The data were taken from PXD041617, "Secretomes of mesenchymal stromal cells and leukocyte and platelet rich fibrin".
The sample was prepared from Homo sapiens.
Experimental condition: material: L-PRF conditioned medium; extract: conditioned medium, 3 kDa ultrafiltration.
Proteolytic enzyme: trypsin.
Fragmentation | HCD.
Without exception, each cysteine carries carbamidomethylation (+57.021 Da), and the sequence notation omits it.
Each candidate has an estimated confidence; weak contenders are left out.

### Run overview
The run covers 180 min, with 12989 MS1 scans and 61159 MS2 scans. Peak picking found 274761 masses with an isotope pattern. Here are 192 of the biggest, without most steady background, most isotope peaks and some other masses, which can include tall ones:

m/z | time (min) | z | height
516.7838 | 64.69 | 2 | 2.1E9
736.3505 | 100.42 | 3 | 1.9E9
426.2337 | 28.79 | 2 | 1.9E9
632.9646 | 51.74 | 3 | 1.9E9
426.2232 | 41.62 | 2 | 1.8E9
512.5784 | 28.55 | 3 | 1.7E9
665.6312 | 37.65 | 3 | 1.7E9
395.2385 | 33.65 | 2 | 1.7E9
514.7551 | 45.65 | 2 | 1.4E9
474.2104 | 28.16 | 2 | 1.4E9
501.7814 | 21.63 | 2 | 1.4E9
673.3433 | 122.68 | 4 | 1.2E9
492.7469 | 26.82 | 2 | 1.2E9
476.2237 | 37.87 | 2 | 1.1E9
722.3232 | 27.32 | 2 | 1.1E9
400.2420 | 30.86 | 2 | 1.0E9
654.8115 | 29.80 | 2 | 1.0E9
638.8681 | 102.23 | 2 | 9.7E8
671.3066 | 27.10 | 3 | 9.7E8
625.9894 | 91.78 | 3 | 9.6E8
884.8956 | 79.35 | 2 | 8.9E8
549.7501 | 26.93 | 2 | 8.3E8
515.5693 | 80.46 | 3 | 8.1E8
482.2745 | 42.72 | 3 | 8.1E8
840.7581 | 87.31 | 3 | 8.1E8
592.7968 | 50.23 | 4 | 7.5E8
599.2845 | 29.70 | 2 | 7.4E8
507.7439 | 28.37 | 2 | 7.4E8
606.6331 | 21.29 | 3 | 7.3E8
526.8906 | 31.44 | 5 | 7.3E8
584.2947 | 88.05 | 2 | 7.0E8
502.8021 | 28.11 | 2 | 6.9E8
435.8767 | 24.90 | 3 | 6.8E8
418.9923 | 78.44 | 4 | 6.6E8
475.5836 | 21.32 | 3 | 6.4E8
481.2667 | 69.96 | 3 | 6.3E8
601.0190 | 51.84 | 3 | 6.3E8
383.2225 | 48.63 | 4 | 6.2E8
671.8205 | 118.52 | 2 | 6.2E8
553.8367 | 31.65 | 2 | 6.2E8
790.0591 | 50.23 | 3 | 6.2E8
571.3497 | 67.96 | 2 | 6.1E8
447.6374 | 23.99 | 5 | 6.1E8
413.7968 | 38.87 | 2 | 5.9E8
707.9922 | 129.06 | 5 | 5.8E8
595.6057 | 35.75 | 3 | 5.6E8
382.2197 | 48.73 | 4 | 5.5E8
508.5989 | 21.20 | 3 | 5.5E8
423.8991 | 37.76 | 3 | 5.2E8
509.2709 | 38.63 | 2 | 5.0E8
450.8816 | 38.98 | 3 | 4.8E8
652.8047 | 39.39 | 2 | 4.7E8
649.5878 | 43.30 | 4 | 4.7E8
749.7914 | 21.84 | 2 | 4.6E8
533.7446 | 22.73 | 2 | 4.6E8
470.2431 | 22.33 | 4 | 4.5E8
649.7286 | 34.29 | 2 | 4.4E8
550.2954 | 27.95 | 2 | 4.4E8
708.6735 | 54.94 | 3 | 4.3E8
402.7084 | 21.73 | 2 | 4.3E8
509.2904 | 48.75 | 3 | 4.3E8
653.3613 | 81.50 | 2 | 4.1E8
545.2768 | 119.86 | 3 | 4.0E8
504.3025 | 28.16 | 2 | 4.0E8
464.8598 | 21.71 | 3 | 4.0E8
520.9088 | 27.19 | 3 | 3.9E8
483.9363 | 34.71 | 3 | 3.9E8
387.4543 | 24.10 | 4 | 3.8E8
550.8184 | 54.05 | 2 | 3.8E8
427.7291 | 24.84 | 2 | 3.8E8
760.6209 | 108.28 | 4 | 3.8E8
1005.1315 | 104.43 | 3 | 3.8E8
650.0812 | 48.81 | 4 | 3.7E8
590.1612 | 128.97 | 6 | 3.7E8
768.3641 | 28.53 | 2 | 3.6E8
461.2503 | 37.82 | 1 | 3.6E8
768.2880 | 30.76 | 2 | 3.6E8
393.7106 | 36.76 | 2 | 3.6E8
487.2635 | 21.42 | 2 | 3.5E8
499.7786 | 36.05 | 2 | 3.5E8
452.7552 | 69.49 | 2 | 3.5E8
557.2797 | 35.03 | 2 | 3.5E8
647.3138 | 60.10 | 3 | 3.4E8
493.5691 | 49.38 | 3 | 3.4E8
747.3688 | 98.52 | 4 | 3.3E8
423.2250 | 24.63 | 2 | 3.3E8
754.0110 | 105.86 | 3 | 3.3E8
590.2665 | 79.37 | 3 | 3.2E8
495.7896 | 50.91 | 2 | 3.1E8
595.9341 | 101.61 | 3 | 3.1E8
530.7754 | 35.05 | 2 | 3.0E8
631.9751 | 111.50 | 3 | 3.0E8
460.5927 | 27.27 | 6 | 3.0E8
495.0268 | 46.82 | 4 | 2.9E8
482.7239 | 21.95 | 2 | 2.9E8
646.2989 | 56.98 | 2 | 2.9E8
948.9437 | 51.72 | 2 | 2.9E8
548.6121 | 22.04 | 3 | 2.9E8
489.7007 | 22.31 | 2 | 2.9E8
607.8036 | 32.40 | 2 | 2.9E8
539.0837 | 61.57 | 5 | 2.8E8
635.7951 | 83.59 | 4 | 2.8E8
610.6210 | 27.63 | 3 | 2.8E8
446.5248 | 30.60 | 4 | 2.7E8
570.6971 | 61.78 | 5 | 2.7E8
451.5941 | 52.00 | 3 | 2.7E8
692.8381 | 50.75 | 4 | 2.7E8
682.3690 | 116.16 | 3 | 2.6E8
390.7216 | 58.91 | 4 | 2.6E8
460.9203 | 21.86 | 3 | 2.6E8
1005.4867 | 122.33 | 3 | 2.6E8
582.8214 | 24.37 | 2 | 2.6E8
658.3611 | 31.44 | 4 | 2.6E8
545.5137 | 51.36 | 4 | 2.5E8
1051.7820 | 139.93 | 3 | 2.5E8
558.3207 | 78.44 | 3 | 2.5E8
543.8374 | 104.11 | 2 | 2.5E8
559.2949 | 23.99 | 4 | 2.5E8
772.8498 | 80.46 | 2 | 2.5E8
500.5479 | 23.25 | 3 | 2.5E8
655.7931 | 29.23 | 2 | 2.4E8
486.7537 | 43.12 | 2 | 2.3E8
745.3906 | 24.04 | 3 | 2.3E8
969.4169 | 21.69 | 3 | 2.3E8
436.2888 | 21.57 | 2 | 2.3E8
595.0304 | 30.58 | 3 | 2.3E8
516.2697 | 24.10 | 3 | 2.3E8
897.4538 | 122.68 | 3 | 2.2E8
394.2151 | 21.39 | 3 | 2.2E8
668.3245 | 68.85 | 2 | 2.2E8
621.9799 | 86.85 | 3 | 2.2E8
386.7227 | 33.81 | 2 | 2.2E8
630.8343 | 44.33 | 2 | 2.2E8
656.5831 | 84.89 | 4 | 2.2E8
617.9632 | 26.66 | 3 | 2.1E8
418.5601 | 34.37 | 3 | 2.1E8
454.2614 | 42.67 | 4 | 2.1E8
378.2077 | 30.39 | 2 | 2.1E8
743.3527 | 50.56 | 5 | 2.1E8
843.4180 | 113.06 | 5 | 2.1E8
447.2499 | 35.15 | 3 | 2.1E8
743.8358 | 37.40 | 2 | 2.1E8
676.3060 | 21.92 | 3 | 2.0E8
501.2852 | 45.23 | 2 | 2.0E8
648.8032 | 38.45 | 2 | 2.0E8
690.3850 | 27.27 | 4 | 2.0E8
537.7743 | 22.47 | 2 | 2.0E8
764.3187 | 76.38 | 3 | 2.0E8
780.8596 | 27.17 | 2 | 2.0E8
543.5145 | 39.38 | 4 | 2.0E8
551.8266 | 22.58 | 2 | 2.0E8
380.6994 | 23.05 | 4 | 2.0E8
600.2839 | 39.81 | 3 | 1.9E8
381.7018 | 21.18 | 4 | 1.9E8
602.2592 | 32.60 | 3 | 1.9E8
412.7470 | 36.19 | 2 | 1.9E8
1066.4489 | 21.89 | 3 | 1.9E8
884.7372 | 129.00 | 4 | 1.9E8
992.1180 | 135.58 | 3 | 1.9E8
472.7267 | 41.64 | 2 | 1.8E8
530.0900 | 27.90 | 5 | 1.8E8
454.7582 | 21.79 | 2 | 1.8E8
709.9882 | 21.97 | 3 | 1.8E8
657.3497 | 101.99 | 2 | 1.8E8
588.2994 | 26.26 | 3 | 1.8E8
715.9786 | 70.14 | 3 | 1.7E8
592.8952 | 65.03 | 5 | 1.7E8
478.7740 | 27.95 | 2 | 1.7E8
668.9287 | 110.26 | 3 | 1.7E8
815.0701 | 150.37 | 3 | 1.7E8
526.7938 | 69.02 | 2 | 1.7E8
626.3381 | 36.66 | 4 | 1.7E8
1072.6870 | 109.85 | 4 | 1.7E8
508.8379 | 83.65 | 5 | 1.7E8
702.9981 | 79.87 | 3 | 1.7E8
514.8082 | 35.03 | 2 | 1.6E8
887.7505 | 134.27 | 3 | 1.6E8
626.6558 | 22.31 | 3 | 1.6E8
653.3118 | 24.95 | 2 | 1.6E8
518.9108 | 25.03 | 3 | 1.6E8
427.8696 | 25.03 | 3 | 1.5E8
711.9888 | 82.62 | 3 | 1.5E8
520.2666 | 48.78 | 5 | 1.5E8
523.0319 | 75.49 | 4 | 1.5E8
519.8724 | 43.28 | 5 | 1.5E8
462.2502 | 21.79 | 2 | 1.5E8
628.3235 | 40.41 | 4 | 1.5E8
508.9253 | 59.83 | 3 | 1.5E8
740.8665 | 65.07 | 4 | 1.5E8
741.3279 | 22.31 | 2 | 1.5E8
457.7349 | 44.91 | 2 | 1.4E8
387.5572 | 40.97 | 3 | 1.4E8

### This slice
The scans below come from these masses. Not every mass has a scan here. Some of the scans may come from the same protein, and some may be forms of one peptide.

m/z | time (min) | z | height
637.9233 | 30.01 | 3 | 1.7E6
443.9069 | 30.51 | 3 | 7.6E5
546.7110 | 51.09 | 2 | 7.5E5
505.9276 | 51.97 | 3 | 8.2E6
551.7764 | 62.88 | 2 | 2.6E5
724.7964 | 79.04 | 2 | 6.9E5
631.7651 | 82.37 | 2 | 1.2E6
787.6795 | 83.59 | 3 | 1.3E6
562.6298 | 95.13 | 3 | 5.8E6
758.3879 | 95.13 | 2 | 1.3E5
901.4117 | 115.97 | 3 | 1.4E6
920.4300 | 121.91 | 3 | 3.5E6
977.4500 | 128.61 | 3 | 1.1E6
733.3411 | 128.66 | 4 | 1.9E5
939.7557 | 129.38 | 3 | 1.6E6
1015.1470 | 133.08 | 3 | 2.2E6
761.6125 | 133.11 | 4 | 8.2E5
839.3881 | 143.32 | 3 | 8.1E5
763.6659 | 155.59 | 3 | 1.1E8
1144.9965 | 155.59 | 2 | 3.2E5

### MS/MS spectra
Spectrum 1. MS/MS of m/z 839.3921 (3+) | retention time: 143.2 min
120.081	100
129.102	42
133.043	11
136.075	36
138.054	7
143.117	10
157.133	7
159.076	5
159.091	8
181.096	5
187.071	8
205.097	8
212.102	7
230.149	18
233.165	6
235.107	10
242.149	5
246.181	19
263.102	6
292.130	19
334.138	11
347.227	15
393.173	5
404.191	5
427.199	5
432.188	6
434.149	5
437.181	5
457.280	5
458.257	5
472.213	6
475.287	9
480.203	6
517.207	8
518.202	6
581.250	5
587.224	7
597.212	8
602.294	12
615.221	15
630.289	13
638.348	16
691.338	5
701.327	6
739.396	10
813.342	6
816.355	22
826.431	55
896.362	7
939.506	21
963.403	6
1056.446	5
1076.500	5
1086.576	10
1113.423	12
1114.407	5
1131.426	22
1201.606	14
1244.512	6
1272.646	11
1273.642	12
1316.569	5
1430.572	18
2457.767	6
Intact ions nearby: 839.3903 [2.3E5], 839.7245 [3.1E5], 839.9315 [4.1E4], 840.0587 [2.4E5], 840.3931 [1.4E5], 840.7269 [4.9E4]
Annotated peaks:
y2 +KV: 246.181
y3 +T: 347.227
y4 +Q: 475.287
y5 +Y: 638.348
y6 +T: 739.396
y7 +S: 826.431
y8 +L: 939.506
y9 +F: 1086.576
y10 +D: 1201.606
y11 +A: 1272.646
b2 +FG: 205.097
b3 +S: 292.130
b5 +YC: 615.221
b10: 1131.426
b11 +I: 1244.512
b13 +AD: 1430.572
y4-H2O: 457.280
y4-NH3: 458.257
b4-H2O: 437.181
b5-H2O: 597.212
b8-H2O: 896.362
b10-H2O: 1113.423
a5: 587.224
int(AD-CO): 159.076
int(AD): 187.071
int(TK): 230.149
int(DF-CO): 235.107
int(GIA): 242.149
int(DF): 263.102
int(ADF): 334.138
int(TYQ): 393.173
int(TCGI): 432.188
int(PTTCG): 517.207
int(PTTCGI): 630.289
imm(F): 120.081
imm(C(cam)): 133.043
imm(Y): 136.075
y11 iso1: 1273.642
Putative peptide: FGSYCPTTCGIADFLSTYQTKV, 99%
Protein: Fibrinogen gamma chain (FGG, P02679)

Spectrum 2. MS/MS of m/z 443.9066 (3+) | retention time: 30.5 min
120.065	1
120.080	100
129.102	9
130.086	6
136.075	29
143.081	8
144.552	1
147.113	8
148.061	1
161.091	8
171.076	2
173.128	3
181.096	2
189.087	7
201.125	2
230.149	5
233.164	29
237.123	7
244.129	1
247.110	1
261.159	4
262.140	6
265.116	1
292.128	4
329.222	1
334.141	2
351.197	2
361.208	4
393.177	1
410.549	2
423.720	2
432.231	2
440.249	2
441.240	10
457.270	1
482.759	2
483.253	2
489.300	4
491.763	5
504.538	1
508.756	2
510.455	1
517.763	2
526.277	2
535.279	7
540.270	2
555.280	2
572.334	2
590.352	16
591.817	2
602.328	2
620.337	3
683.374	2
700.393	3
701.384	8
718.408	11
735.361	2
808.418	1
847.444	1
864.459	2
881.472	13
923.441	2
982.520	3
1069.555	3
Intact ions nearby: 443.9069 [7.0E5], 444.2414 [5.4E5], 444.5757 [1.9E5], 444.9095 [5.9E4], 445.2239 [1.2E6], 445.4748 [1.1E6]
Annotated peaks:
y1 +K: 147.113
y2 +D: 262.140
y3 +V: 361.208
y4 +K: 489.300
y5 +T: 590.352
y6 +Q: 718.408
y7 +Y: 881.472
y7(2+): 441.240
y8 +T: 982.520
y8(2+): 491.763
y9 +S: 1069.555
y9(2+): 535.279
y10(2+) +L: 591.817
b2 +FL: 261.159
y1-H2O: 129.102
y1-NH3: 130.086
y2-H2O: 244.129
y5-H2O: 572.334
y6-H2O: 700.393
y6-NH3: 701.384
y6-NH3(2+): 351.197
y7-H2O(2+): 432.231
y8-H2O(2+): 482.759
y8-NH3(2+): 483.253
b9-NH3(2+): 526.277
a2: 233.164
int(ST-CO): 161.091
int(ST-H2O): 171.076
int(LS-CO): 173.128
int(ST): 189.087
int(LS): 201.125
int(TK): 230.149
int(TY-CO): 237.123
int(TY-H2O): 247.110
int(TY): 265.116
int(YQ): 292.128
int(TYQ): 393.177
imm(F): 120.080
imm(Y): 136.075
Putative peptide: FLSTYQTKVDK, 99%
Protein: Fibrinogen gamma chain (FGG, P02679)

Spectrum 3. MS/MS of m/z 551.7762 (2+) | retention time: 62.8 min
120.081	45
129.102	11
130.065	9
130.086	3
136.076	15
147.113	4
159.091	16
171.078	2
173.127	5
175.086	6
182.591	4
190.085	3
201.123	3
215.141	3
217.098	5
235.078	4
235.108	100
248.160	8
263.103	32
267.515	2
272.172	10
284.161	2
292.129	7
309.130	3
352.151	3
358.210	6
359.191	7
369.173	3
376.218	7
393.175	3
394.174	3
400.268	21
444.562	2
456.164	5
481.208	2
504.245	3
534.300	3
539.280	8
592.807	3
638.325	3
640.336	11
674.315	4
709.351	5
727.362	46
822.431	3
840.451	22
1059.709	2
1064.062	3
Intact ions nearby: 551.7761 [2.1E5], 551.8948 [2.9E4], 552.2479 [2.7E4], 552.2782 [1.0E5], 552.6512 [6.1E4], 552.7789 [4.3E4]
Annotated peaks:
y1 +K: 147.113
y2 +T: 248.160
y3 +Q: 376.218
y4 +Y: 539.280
y5 +T: 640.336
y6 +S: 727.362
y7 +L: 840.451
b2 +DF: 263.103
y1-H2O: 129.102
y1-NH3: 130.086
y3-H2O: 358.210
y3-NH3: 359.191
y6-H2O: 709.351
y7-H2O: 822.431
a2: 235.108
int(LS-CO): 173.127
int(LS): 201.123
int(YQ): 292.129
int(STY): 352.151
int(TYQ): 393.175
imm(F): 120.081
imm(Y): 136.076
Putative peptide: DFLSTYQTK, 99%
Protein: Fibrinogen gamma chain (FGG, P02679)

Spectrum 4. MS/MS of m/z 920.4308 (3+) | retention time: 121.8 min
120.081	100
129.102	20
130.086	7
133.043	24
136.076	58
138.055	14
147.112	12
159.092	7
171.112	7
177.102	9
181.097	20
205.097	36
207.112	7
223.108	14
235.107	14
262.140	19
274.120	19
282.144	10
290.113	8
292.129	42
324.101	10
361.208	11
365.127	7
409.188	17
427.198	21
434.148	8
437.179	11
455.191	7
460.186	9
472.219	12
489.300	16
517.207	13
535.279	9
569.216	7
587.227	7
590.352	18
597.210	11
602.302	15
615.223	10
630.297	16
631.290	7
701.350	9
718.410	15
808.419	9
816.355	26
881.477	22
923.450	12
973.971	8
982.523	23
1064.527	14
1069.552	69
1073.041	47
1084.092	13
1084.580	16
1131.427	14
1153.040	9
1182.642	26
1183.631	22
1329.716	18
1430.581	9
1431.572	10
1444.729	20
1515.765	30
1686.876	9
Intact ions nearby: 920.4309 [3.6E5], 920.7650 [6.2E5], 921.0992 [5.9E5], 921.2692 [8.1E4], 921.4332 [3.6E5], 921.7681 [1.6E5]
Relative to scan 1, the neutral mass is about 243.12 Da heavier. The peaks in common include scan 1's b2, b3, b5, b10 and b13. Moved by the same mass: that scan's y2 to 489.300 (y4 here), y3 to 590.352 (y5 here), y4 to 718.410 (y6 here), y5 to 881.477 (y7 here), y6 to 982.523 (y8 here).
Annotated peaks:
y1 +K: 147.112
y2 +D: 262.140
y3 +V: 361.208
y4 +K: 489.300
y5 +T: 590.352
y6 +Q: 718.410
y7 +Y: 881.477
y8 +T: 982.523
y9 +S: 1069.552
y9(2+): 535.279
y10 +L: 1182.642
y11 +F: 1329.716
y12 +D: 1444.729
y13 +A: 1515.765
y16(2+) +CGI: 923.450
y17(2+) +T: 973.971
y19(2+) +PT: 1073.041
y20(2+) +C: 1153.040
b2 +FG: 205.097
b3 +S: 292.129
b4 +Y: 455.191
b5 +C: 615.223
b10: 1131.427
b13 +IAD: 1430.581
y1-H2O: 129.102
y1-NH3: 130.086
y19-NH3(2+): 1064.527
b3-H2O: 274.120
b4-H2O: 437.179
b5-H2O: 597.210
a2: 177.102
a4: 427.198
a5: 587.227
int(GI): 171.112
int(YC): 324.101
int(CPTT): 460.186
int(PTTCG): 517.207
imm(F): 120.081
imm(C(cam)): 133.043
imm(Y): 136.076
b13 iso1: 1431.572
Putative peptide: FGSYCPTTCGIADFLSTYQTKVDK, 99%
Protein: Fibrinogen gamma chain (FGG, P02679)

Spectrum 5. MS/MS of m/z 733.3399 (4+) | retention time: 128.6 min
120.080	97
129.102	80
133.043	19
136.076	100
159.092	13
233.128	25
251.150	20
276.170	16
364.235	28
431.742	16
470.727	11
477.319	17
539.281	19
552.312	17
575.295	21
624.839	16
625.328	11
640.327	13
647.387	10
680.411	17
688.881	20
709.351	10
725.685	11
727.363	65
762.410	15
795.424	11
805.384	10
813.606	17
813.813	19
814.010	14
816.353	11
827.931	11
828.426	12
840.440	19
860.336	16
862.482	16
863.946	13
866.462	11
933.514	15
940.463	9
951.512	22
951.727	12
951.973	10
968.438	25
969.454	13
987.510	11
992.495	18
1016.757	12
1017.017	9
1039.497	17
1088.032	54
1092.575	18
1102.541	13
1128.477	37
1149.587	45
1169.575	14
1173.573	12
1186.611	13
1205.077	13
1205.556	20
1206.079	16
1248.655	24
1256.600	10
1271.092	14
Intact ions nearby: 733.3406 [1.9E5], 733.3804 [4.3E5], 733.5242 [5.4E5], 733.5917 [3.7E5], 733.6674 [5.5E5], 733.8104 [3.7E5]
Relative to scan 3, this peptide measures about 1827.79 Da heavier. Shared peaks include that scan's y4, y5, y6 and y7.
Annotated peaks:
y4: 539.281
y5 +T: 640.327
y6 +S: 727.363
y7 +L: 840.440
y8 +F: 987.510
y9 +D: 1102.541
y10 +A: 1173.573
b7: 805.384
b8 +Y: 968.438
b9 +C: 1128.477
y1-H2O: 129.102
y6-H2O: 709.351
imm(F): 120.080
imm(C(cam)): 133.043
imm(Y): 136.076
Putative peptide: LDERFGSYCPTTCGIADFLSTYQTK, 90%
Protein: Fibrinogen gamma chain (FGG, P02679)

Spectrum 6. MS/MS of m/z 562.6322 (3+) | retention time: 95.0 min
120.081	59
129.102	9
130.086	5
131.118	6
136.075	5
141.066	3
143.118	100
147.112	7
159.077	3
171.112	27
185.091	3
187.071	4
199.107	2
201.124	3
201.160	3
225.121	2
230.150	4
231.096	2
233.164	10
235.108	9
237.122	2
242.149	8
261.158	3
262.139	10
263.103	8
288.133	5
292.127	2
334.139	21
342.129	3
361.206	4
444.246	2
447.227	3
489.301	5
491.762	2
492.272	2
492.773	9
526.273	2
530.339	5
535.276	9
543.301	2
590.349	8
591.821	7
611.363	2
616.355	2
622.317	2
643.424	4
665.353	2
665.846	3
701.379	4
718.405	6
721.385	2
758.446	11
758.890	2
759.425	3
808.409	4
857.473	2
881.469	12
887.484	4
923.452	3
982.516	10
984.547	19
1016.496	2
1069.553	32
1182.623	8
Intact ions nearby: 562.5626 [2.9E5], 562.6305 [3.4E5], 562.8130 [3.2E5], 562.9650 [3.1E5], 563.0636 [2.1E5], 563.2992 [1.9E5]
Against scan 2, this peptide measures about 356.18 Da heavier. Recurring here: that scan's y5, y6, y7, y8, y8(2+), y9, y9(2+) and y10(2+).
Annotated peaks:
y1 +K: 147.112
y2 +D: 262.139
y3 +V: 361.206
y4 +K: 489.301
y5 +T: 590.349
y6 +Q: 718.405
y7 +Y: 881.469
y8 +T: 982.516
y8(2+): 491.762
y9 +S: 1069.553
y9(2+): 535.276
y10 +L: 1182.623
y10(2+): 591.821
y11(2+) +F: 665.353
b2 +GI: 171.112
b3 +A: 242.149
y1-H2O: 129.102
y1-NH3: 130.086
y6-NH3: 701.379
y9-H2O(2+): 526.273
a2: 143.118
int(AD-CO): 159.077
int(AD): 187.071
int(LS): 201.124
int(TK): 230.150
int(FL-CO): 233.164
int(DF-CO): 235.108
int(FL): 261.158
int(DF): 263.103
int(YQ): 292.127
int(ADF): 334.139
int(TKVD): 444.246
imm(F): 120.081
imm(Y): 136.075
Putative peptide: GIADFLSTYQTKVDK, 99%
Protein: Fibrinogen gamma chain (FGG, P02679)

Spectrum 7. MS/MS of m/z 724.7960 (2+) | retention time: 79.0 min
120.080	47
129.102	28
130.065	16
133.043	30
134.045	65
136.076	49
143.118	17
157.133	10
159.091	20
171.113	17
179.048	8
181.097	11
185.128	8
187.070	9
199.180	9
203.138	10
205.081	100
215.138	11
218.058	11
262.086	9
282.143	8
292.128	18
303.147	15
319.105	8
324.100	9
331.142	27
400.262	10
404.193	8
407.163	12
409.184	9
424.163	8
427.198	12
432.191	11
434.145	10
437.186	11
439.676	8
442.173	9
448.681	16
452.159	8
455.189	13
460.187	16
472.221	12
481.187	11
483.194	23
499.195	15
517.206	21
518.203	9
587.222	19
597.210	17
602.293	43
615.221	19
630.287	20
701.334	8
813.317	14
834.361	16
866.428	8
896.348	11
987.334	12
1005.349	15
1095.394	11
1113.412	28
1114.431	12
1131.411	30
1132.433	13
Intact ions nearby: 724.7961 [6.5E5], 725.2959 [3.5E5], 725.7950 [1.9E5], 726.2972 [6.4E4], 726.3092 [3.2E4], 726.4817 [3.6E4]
Against scan 1, this peptide measures about 1067.58 Da lighter. Shared peaks include scan 1's b3, b5 and b10.
Annotated peaks:
y1 +D: 134.045
y2 +A: 205.081
y8: 834.361
b3 +FGS: 292.128
b4 +Y: 455.189
b5 +C: 615.221
b7 +PT: 813.317
b10 +TCG: 1131.411
y2-H2O: 187.070
y5-H2O: 517.206
b4-H2O: 437.186
b5-H2O: 597.210
b8-H2O: 896.348
b10-H2O: 1113.412
a4: 427.198
a5: 587.222
int(GI-CO): 143.118
int(IA-CO): 157.133
int(GI): 171.113
int(IA): 185.128
int(CG): 218.058
int(TC): 262.086
int(TCG): 319.105
int(YC): 324.100
int(CGI): 331.142
int(TCGI): 432.191
int(PTTCGI): 630.287
imm(F): 120.080
imm(C(cam)): 133.043
imm(Y): 136.076
Putative peptide: FGSYCPTTCGIAD, 99%
Protein: Fibrinogen gamma chain (FGG, P02679)

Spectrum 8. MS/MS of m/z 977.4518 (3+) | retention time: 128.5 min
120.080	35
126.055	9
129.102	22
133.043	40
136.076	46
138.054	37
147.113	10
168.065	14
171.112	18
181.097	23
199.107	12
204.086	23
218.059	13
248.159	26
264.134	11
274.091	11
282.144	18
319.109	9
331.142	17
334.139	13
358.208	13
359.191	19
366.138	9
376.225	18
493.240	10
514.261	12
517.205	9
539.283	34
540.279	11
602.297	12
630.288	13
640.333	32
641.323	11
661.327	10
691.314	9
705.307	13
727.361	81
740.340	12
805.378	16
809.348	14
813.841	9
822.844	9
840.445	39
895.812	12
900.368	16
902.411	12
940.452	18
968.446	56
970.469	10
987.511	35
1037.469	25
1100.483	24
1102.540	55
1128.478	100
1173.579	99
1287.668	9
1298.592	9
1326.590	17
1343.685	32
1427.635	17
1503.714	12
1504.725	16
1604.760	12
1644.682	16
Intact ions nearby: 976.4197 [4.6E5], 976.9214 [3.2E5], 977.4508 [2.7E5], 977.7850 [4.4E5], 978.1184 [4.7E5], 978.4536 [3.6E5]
Same neutral mass as scan 5, in a different charge state and at about the same time. The peaks in common include scan 5's b9, y4, y5, y6, y7, y8, y9 and y10.
Annotated peaks:
y1 +K: 147.113
y2 +T: 248.159
y4 +YQ: 539.283
y5 +T: 640.333
y6 +S: 727.361
y7 +L: 840.445
y8 +F: 987.511
y9 +D: 1102.540
y10 +A: 1173.579
y12 +GI: 1343.685
y13 +C: 1503.714
y14 +T: 1604.760
b4: 514.261
b5 +F: 661.327
b7 +GS: 805.378
b8 +Y: 968.446
b9 +C: 1128.478
b11 +PT: 1326.590
b12 +T: 1427.635
b14 +CG: 1644.682
b14(2+): 822.844
y1-H2O: 129.102
y3-H2O: 358.208
y3-NH3: 359.191
b12-H2O(2+): 705.307
b14-H2O(2+): 813.841
a8: 940.452
a9: 1100.483
int(GI): 171.112
int(PT-H2O): 181.097
int(PT): 199.107
int(CG): 218.059
int(TCG): 319.109
int(CGI): 331.142
int(ADF): 334.139
int(PTTCG): 517.205
int(PTTCGI): 630.288
imm(F): 120.080
imm(C(cam)): 133.043
imm(Y): 136.076
y13 iso1: 1504.725
Putative peptide: LDERFGSYCPTTCGIADFLSTYQTK, 99%
Protein: Fibrinogen gamma chain (FGG, P02679)

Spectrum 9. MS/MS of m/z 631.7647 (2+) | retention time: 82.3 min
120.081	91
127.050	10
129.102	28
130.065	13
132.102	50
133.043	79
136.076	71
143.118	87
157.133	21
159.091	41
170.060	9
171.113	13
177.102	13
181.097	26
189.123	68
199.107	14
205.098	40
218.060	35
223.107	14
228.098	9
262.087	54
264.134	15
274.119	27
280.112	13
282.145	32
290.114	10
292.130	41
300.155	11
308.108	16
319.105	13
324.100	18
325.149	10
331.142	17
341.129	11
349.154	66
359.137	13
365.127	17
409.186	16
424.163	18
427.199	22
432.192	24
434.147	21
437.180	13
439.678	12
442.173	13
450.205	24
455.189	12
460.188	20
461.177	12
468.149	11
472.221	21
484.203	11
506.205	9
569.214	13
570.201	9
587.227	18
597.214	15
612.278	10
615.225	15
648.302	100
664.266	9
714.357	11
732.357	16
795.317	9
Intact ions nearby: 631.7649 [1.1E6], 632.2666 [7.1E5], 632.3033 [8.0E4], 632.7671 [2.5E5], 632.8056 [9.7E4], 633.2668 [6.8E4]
Compared with scan 7, this peptide measures about 186.06 Da lighter. Recurring here: scan 7's b3, b4 and b5. Shifted by that mass: scan 7's y8 to 648.302 (y6 here).
Annotated peaks:
y1 +I: 132.102
y2 +G: 189.123
y3 +C: 349.154
y4 +T: 450.205
y6 +PT: 648.302
b2 +FG: 205.098
b3 +S: 292.130
b4 +Y: 455.189
b5 +C: 615.225
y2-H2O: 171.113
y3-H2O: 331.142
y4-H2O: 432.192
b3-H2O: 274.119
b4-H2O: 437.180
b5-H2O: 597.214
b7-H2O: 795.317
a2: 177.102
a3: 264.134
a4: 427.199
a5: 587.227
int(PT-H2O): 181.097
int(PT): 199.107
int(CG): 218.060
int(TC): 262.087
int(PTT-H2O): 282.145
int(PTT): 300.155
int(TCG): 319.105
int(YC): 324.100
int(CPT-H2O): 341.129
int(CPT): 359.137
int(CPTT): 460.188
imm(F): 120.081
imm(C(cam)): 133.043
imm(Y): 136.076
Putative peptide: FGSYCPTTCGI, 99%
Protein: Fibrinogen gamma chain (FGG, P02679)

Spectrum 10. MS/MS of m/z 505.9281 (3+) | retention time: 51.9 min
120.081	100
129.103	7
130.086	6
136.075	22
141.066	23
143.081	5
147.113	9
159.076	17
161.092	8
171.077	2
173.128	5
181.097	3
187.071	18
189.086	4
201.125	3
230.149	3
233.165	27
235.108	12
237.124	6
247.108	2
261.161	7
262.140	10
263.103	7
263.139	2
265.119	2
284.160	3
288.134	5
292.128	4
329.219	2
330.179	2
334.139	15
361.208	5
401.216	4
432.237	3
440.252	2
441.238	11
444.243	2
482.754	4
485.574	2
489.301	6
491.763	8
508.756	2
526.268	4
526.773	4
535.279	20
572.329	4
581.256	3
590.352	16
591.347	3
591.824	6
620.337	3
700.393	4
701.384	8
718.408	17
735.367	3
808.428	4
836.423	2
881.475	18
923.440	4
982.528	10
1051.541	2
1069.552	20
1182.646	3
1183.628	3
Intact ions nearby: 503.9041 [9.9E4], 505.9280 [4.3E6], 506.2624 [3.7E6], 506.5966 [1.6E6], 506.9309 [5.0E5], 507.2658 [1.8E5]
Against scan 6, this peptide measures about 170.11 Da lighter. Recurring here: that scan's y6, y7, y8, y8(2+), y9, y9(2+), y10 and y10(2+).
Annotated peaks:
y1 +K: 147.113
y2 +D: 262.140
y3 +V: 361.208
y4 +K: 489.301
y5 +T: 590.352
y6 +Q: 718.408
y7 +Y: 881.475
y7(2+): 441.238
y8 +T: 982.528
y8(2+): 491.763
y9 +S: 1069.552
y9(2+): 535.279
y10 +L: 1182.646
y10(2+): 591.824
b2 +AD: 187.071
b3 +F: 334.139
y1-H2O: 129.103
y1-NH3: 130.086
y6-H2O: 700.393
y6-NH3: 701.384
y7-H2O(2+): 432.237
y8-H2O(2+): 482.754
y9-H2O: 1051.541
y9-H2O(2+): 526.268
y9-NH3(2+): 526.773
a2: 159.076
int(ST-CO): 161.092
int(ST-H2O): 171.077
int(LS-CO): 173.128
int(ST): 189.086
int(LS): 201.125
int(TK): 230.149
int(FL-CO): 233.165
int(DF-CO): 235.108
int(TY-CO): 237.124
int(TY-H2O): 247.108
int(FL): 261.161
int(DF): 263.103
int(TY): 265.119
int(YQ): 292.128
int(TKV): 329.219
int(TKVD): 444.243
imm(F): 120.081
imm(Y): 136.075
Putative peptide: ADFLSTYQTKVDK, 99%
Protein: Fibrinogen gamma chain (FGG, P02679)

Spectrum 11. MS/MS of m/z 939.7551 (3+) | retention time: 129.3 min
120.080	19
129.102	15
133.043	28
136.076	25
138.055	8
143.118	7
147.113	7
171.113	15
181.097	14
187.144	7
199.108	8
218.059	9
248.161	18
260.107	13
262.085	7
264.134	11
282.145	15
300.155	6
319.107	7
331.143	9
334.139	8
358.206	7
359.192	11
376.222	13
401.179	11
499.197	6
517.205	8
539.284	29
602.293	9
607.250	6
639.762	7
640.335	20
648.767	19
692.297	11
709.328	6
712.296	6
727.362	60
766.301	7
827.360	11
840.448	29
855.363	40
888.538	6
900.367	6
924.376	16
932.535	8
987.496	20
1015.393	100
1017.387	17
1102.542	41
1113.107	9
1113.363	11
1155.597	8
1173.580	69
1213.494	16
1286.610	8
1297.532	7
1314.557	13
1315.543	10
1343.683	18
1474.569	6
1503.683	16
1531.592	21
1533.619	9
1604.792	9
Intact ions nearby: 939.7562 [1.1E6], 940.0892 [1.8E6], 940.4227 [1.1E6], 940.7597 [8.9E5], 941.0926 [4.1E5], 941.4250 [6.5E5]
Compared with scan 5, the neutral mass is about 113.09 Da lighter. Recurring here: scan 5's y4, y5, y6, y7, y9 and y10. Shifted by that mass: that scan's b7 to 692.297 (b6 here), b8 to 855.363 (b7 here), b9 to 1015.393 (b8 here).
Annotated peaks:
y1 +K: 147.113
y2 +T: 248.161
y3 +Q: 376.222
y4 +Y: 539.284
y5 +T: 640.335
y6 +S: 727.362
y7 +L: 840.448
y9 +DF: 1102.542
y10 +A: 1173.580
y12 +GI: 1343.683
b3 +DER: 401.179
b6 +FGS: 692.297
b7 +Y: 855.363
b8 +C: 1015.393
b10 +PT: 1213.494
b10(2+): 607.250
b12 +TC: 1474.569
b13 +G: 1531.592
b13(2+): 766.301
y1-H2O: 129.102
y3-H2O: 358.206
y3-NH3: 359.192
b8-H2O(2+): 499.197
b11-H2O(2+): 648.767
int(GI-CO): 143.118
int(GI): 171.113
int(PT-H2O): 181.097
int(PT): 199.108
int(CG): 218.059
int(TC): 262.085
int(PTT-H2O): 282.145
int(PTT): 300.155
int(TCG): 319.107
int(CGI): 331.143
int(ADF): 334.139
int(PTTCG): 517.205
imm(F): 120.080
imm(C(cam)): 133.043
imm(Y): 136.076
Putative peptide: DERFGSYCPTTCGIADFLSTYQTK, 99%
Protein: Fibrinogen gamma chain (FGG, P02679)

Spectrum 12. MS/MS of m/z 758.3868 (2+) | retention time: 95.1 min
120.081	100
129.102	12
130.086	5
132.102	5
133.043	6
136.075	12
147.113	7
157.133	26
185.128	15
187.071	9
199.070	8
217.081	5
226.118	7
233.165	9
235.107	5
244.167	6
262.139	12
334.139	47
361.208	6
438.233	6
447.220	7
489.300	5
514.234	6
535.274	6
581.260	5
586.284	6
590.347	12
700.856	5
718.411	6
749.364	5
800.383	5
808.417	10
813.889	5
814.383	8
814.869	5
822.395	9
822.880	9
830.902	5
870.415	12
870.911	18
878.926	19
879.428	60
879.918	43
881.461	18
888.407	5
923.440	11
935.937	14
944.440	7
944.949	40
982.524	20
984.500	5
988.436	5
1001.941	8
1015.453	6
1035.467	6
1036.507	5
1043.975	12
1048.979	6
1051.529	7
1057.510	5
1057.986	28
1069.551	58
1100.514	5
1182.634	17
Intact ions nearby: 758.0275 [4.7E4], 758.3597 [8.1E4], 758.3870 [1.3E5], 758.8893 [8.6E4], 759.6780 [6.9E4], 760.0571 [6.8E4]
Same neutral mass as scan 10, at another charge, but 43 min later. Shared peaks include that scan's y4, y5, y6, y7, y8, y9, y9(2+) and y10.
Annotated peaks:
y1 +K: 147.113
y2 +D: 262.139
y3 +V: 361.208
y4 +K: 489.300
y5 +T: 590.347
y6 +Q: 718.411
y7 +Y: 881.461
y8 +T: 982.524
y9 +S: 1069.551
y9(2+): 535.274
y10 +L: 1182.634
b2 +AD: 187.071
b3 +F: 334.139
b4 +L: 447.220
y1-H2O: 129.102
y1-NH3: 130.086
y9-H2O: 1051.529
imm(F): 120.081
imm(Y): 136.075
Putative peptide: ADFLSTYQTKVDK, 99%
Protein: Fibrinogen gamma chain (FGG, P02679)

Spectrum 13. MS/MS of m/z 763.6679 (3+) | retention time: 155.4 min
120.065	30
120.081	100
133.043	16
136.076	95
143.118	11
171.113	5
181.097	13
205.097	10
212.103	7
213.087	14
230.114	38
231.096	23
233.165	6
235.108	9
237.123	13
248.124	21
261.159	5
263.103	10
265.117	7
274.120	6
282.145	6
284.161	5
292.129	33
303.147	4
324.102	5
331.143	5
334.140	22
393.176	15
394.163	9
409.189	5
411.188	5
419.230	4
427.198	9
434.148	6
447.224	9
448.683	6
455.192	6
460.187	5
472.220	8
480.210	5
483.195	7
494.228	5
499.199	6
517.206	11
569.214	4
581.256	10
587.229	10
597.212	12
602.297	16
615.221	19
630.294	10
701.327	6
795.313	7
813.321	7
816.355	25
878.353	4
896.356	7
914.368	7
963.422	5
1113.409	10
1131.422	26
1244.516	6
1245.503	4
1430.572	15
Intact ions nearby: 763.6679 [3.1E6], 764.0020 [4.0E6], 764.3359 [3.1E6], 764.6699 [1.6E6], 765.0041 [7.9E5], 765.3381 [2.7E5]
Against scan 1, this peptide measures about 227.17 Da lighter. Recurring here: scan 1's b2, b3, b5, b10, b11 and b13.
Annotated peaks:
y1 +T: 120.065
y2 +Q: 248.124
y3 +Y: 411.188
b2 +FG: 205.097
b3 +S: 292.129
b4 +Y: 455.192
b5 +C: 615.221
b7 +PT: 813.321
b8 +T: 914.368
b10 +CG: 1131.422
b11 +I: 1244.516
b13 +AD: 1430.572
y2-H2O: 230.114
y2-NH3: 231.096
y3-H2O: 393.176
y3-NH3: 394.163
y4-H2O: 494.228
y5-H2O: 581.256
b3-H2O: 274.120
b5-H2O: 597.212
b7-H2O: 795.313
b8-H2O: 896.356
b10-H2O: 1113.409
a4: 427.198
a5: 587.229
int(GI-CO): 143.118
int(GI): 171.113
int(FL-CO): 233.165
int(DF-CO): 235.108
int(TY-CO): 237.123
int(FL): 261.159
int(DF): 263.103
int(TY): 265.117
int(YC): 324.102
int(CGI): 331.143
int(ADF): 334.140
int(IADF): 447.224
int(CPTT): 460.187
int(STYQ): 480.210
int(PTTCG): 517.206
int(PTTCGI): 630.294
imm(F): 120.081
imm(C(cam)): 133.043
imm(Y): 136.076
Putative peptide: FGSYCPTTCGIADFLSTYQT, 99%
Protein: Fibrinogen gamma chain (FGG, P02679)

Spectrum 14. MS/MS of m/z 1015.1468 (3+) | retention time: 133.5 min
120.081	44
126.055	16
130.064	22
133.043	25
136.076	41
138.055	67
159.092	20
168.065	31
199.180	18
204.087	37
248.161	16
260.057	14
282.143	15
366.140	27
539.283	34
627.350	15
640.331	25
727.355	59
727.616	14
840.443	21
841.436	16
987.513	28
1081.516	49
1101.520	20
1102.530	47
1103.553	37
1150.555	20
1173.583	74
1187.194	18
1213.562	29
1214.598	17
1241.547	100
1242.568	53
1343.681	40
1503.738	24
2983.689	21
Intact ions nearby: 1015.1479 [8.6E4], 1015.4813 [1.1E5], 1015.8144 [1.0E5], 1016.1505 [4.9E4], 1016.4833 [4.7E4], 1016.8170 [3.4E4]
Compared with scan 8, this peptide measures about 113.08 Da heavier. Shared peaks include scan 8's y5, y6, y7, y8, y9, y10, y12 and y13. Shifted by that mass: that scan's b4 to 627.350 (b5 here), b8 to 1081.516 (b9 here), b9 to 1241.547 (b10 here).
Annotated peaks:
y2 +TK: 248.161
y4 +YQ: 539.283
y5 +T: 640.331
y6 +S: 727.355
y7 +L: 840.443
y8 +F: 987.513
y9 +D: 1102.530
y10 +A: 1173.583
y12 +GI: 1343.681
y13 +C: 1503.738
b5: 627.350
b9: 1081.516
b10 +C: 1241.547
a2: 199.180
a10: 1213.562
imm(F): 120.081
imm(C(cam)): 133.043
imm(Y): 136.076
Putative peptide: ILDERFGSYCPTTCGIADFLSTYQTK, 99%
Protein: Fibrinogen gamma chain (FGG, P02679)

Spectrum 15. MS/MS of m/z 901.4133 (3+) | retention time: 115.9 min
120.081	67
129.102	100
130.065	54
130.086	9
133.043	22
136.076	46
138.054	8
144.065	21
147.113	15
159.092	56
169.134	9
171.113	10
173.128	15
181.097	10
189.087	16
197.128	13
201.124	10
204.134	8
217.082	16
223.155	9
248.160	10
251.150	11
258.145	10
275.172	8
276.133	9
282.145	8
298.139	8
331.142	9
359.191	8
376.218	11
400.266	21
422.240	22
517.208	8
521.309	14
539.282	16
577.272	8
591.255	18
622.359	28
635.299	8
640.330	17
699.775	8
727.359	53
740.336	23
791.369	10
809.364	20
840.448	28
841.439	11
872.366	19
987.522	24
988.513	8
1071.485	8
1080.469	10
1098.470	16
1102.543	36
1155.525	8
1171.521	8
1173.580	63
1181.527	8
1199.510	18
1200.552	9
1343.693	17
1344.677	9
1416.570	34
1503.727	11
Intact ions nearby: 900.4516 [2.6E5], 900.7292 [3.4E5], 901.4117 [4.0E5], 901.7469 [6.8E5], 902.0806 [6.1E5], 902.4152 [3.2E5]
Against scan 11, this peptide measures about 115.03 Da lighter. Recurring here: scan 11's y3, y4, y5, y6, y7, y9, y10 and y12. Moved by the same mass: scan 11's b6 to 577.272 (b5 here), b7 to 740.336 (b6 here), b10 to 1098.470 (b9 here), b13 to 1416.570 (b12 here).
Annotated peaks:
y1 +K: 147.113
y2 +T: 248.160
y3 +Q: 376.218
y4 +Y: 539.282
y5 +T: 640.330
y6 +S: 727.359
y7 +L: 840.448
y8 +F: 987.522
y9 +D: 1102.543
y10 +A: 1173.580
y12 +GI: 1343.693
y13 +C: 1503.727
b5: 577.272
b6 +Y: 740.336
b9 +CPT: 1098.470
b10 +T: 1199.510
b12 +CG: 1416.570
y1-H2O: 129.102
y1-NH3: 130.086
y3-NH3: 359.191
b9-H2O: 1080.469
b10-H2O(2+): 591.255
b12-H2O(2+): 699.775
a10: 1171.521
int(GI): 171.113
int(LS-CO): 173.128
int(ST): 189.087
int(LS): 201.124
int(CGI): 331.142
int(PTTCG): 517.208
imm(F): 120.081
imm(C(cam)): 133.043
imm(Y): 136.076
Putative peptide: ERFGSYCPTTCGIADFLSTYQTK, 99%
Protein: Fibrinogen gamma chain (FGG, P02679)

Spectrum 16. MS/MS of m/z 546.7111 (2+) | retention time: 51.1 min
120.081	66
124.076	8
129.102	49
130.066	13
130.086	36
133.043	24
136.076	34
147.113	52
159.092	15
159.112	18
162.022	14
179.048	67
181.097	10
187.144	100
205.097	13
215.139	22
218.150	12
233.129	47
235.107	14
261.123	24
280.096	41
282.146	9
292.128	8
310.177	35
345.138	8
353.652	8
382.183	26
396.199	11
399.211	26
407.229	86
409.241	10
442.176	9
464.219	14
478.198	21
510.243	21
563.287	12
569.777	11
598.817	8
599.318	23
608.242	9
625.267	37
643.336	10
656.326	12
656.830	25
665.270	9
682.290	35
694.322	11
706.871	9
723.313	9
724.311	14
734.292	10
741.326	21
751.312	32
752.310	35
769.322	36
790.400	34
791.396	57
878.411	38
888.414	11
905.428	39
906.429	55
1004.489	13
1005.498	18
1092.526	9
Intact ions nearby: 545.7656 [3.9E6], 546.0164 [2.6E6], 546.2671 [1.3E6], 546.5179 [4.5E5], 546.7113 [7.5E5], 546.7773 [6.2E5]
Relative to scan 9, the neutral mass is about 170.11 Da lighter. Recurring here: scan 9's b2 and b3. Shifted by that mass: that scan's y3 to 179.048 (y1 here), y4 to 280.096 (y2 here), y6 to 478.198 (y4 here).
Annotated peaks:
y1 +C: 179.048
y2 +T: 280.096
y4 +PT: 478.198
b2 +FG: 205.097
b3 +S: 292.128
imm(F): 120.081
imm(C(cam)): 133.043
imm(Y): 136.076
Putative peptide: FGSYCPTTC, 80%
Protein: Fibrinogen gamma chain (FGG, P02679), if the peptide is right

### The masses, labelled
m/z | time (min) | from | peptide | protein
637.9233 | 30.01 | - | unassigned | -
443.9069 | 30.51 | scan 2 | FLSTYQTKVDK | FGG
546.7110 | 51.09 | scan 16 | FGSYCPTTC (uncertain) | FGG, if the peptide is right
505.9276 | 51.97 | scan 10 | ADFLSTYQTKVDK | FGG
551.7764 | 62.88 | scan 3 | DFLSTYQTK | FGG
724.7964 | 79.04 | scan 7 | FGSYCPTTCGIAD | FGG
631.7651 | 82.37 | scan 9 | FGSYCPTTCGI | FGG
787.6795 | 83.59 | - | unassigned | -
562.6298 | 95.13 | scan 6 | GIADFLSTYQTKVDK | FGG
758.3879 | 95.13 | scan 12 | ADFLSTYQTKVDK | FGG
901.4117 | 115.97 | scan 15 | ERFGSYCPTTCGIADFLSTYQTK | FGG
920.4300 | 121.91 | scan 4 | FGSYCPTTCGIADFLSTYQTKVDK | FGG
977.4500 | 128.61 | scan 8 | LDERFGSYCPTTCGIADFLSTYQTK | FGG
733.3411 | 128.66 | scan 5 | LDERFGSYCPTTCGIADFLSTYQTK | FGG
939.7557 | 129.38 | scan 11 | DERFGSYCPTTCGIADFLSTYQTK | FGG
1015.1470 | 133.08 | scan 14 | ILDERFGSYCPTTCGIADFLSTYQTK | FGG
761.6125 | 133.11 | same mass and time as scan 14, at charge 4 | ILDERFGSYCPTTCGIADFLSTYQTK | FGG
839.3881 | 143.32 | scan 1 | FGSYCPTTCGIADFLSTYQTKV | FGG
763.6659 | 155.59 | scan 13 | FGSYCPTTCGIADFLSTYQT | FGG
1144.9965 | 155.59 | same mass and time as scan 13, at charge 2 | FGSYCPTTCGIADFLSTYQT | FGG

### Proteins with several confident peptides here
- Scans 1, 2, 3, 4, 5, 6, 7, 8, 9, 10, 11, 12, 13, 14 and 15: 13 peptides of Fibrinogen gamma chain (FGG, P02679). These scans cover residues 36-64 of its 453 residues. Scan 16 may belong here too.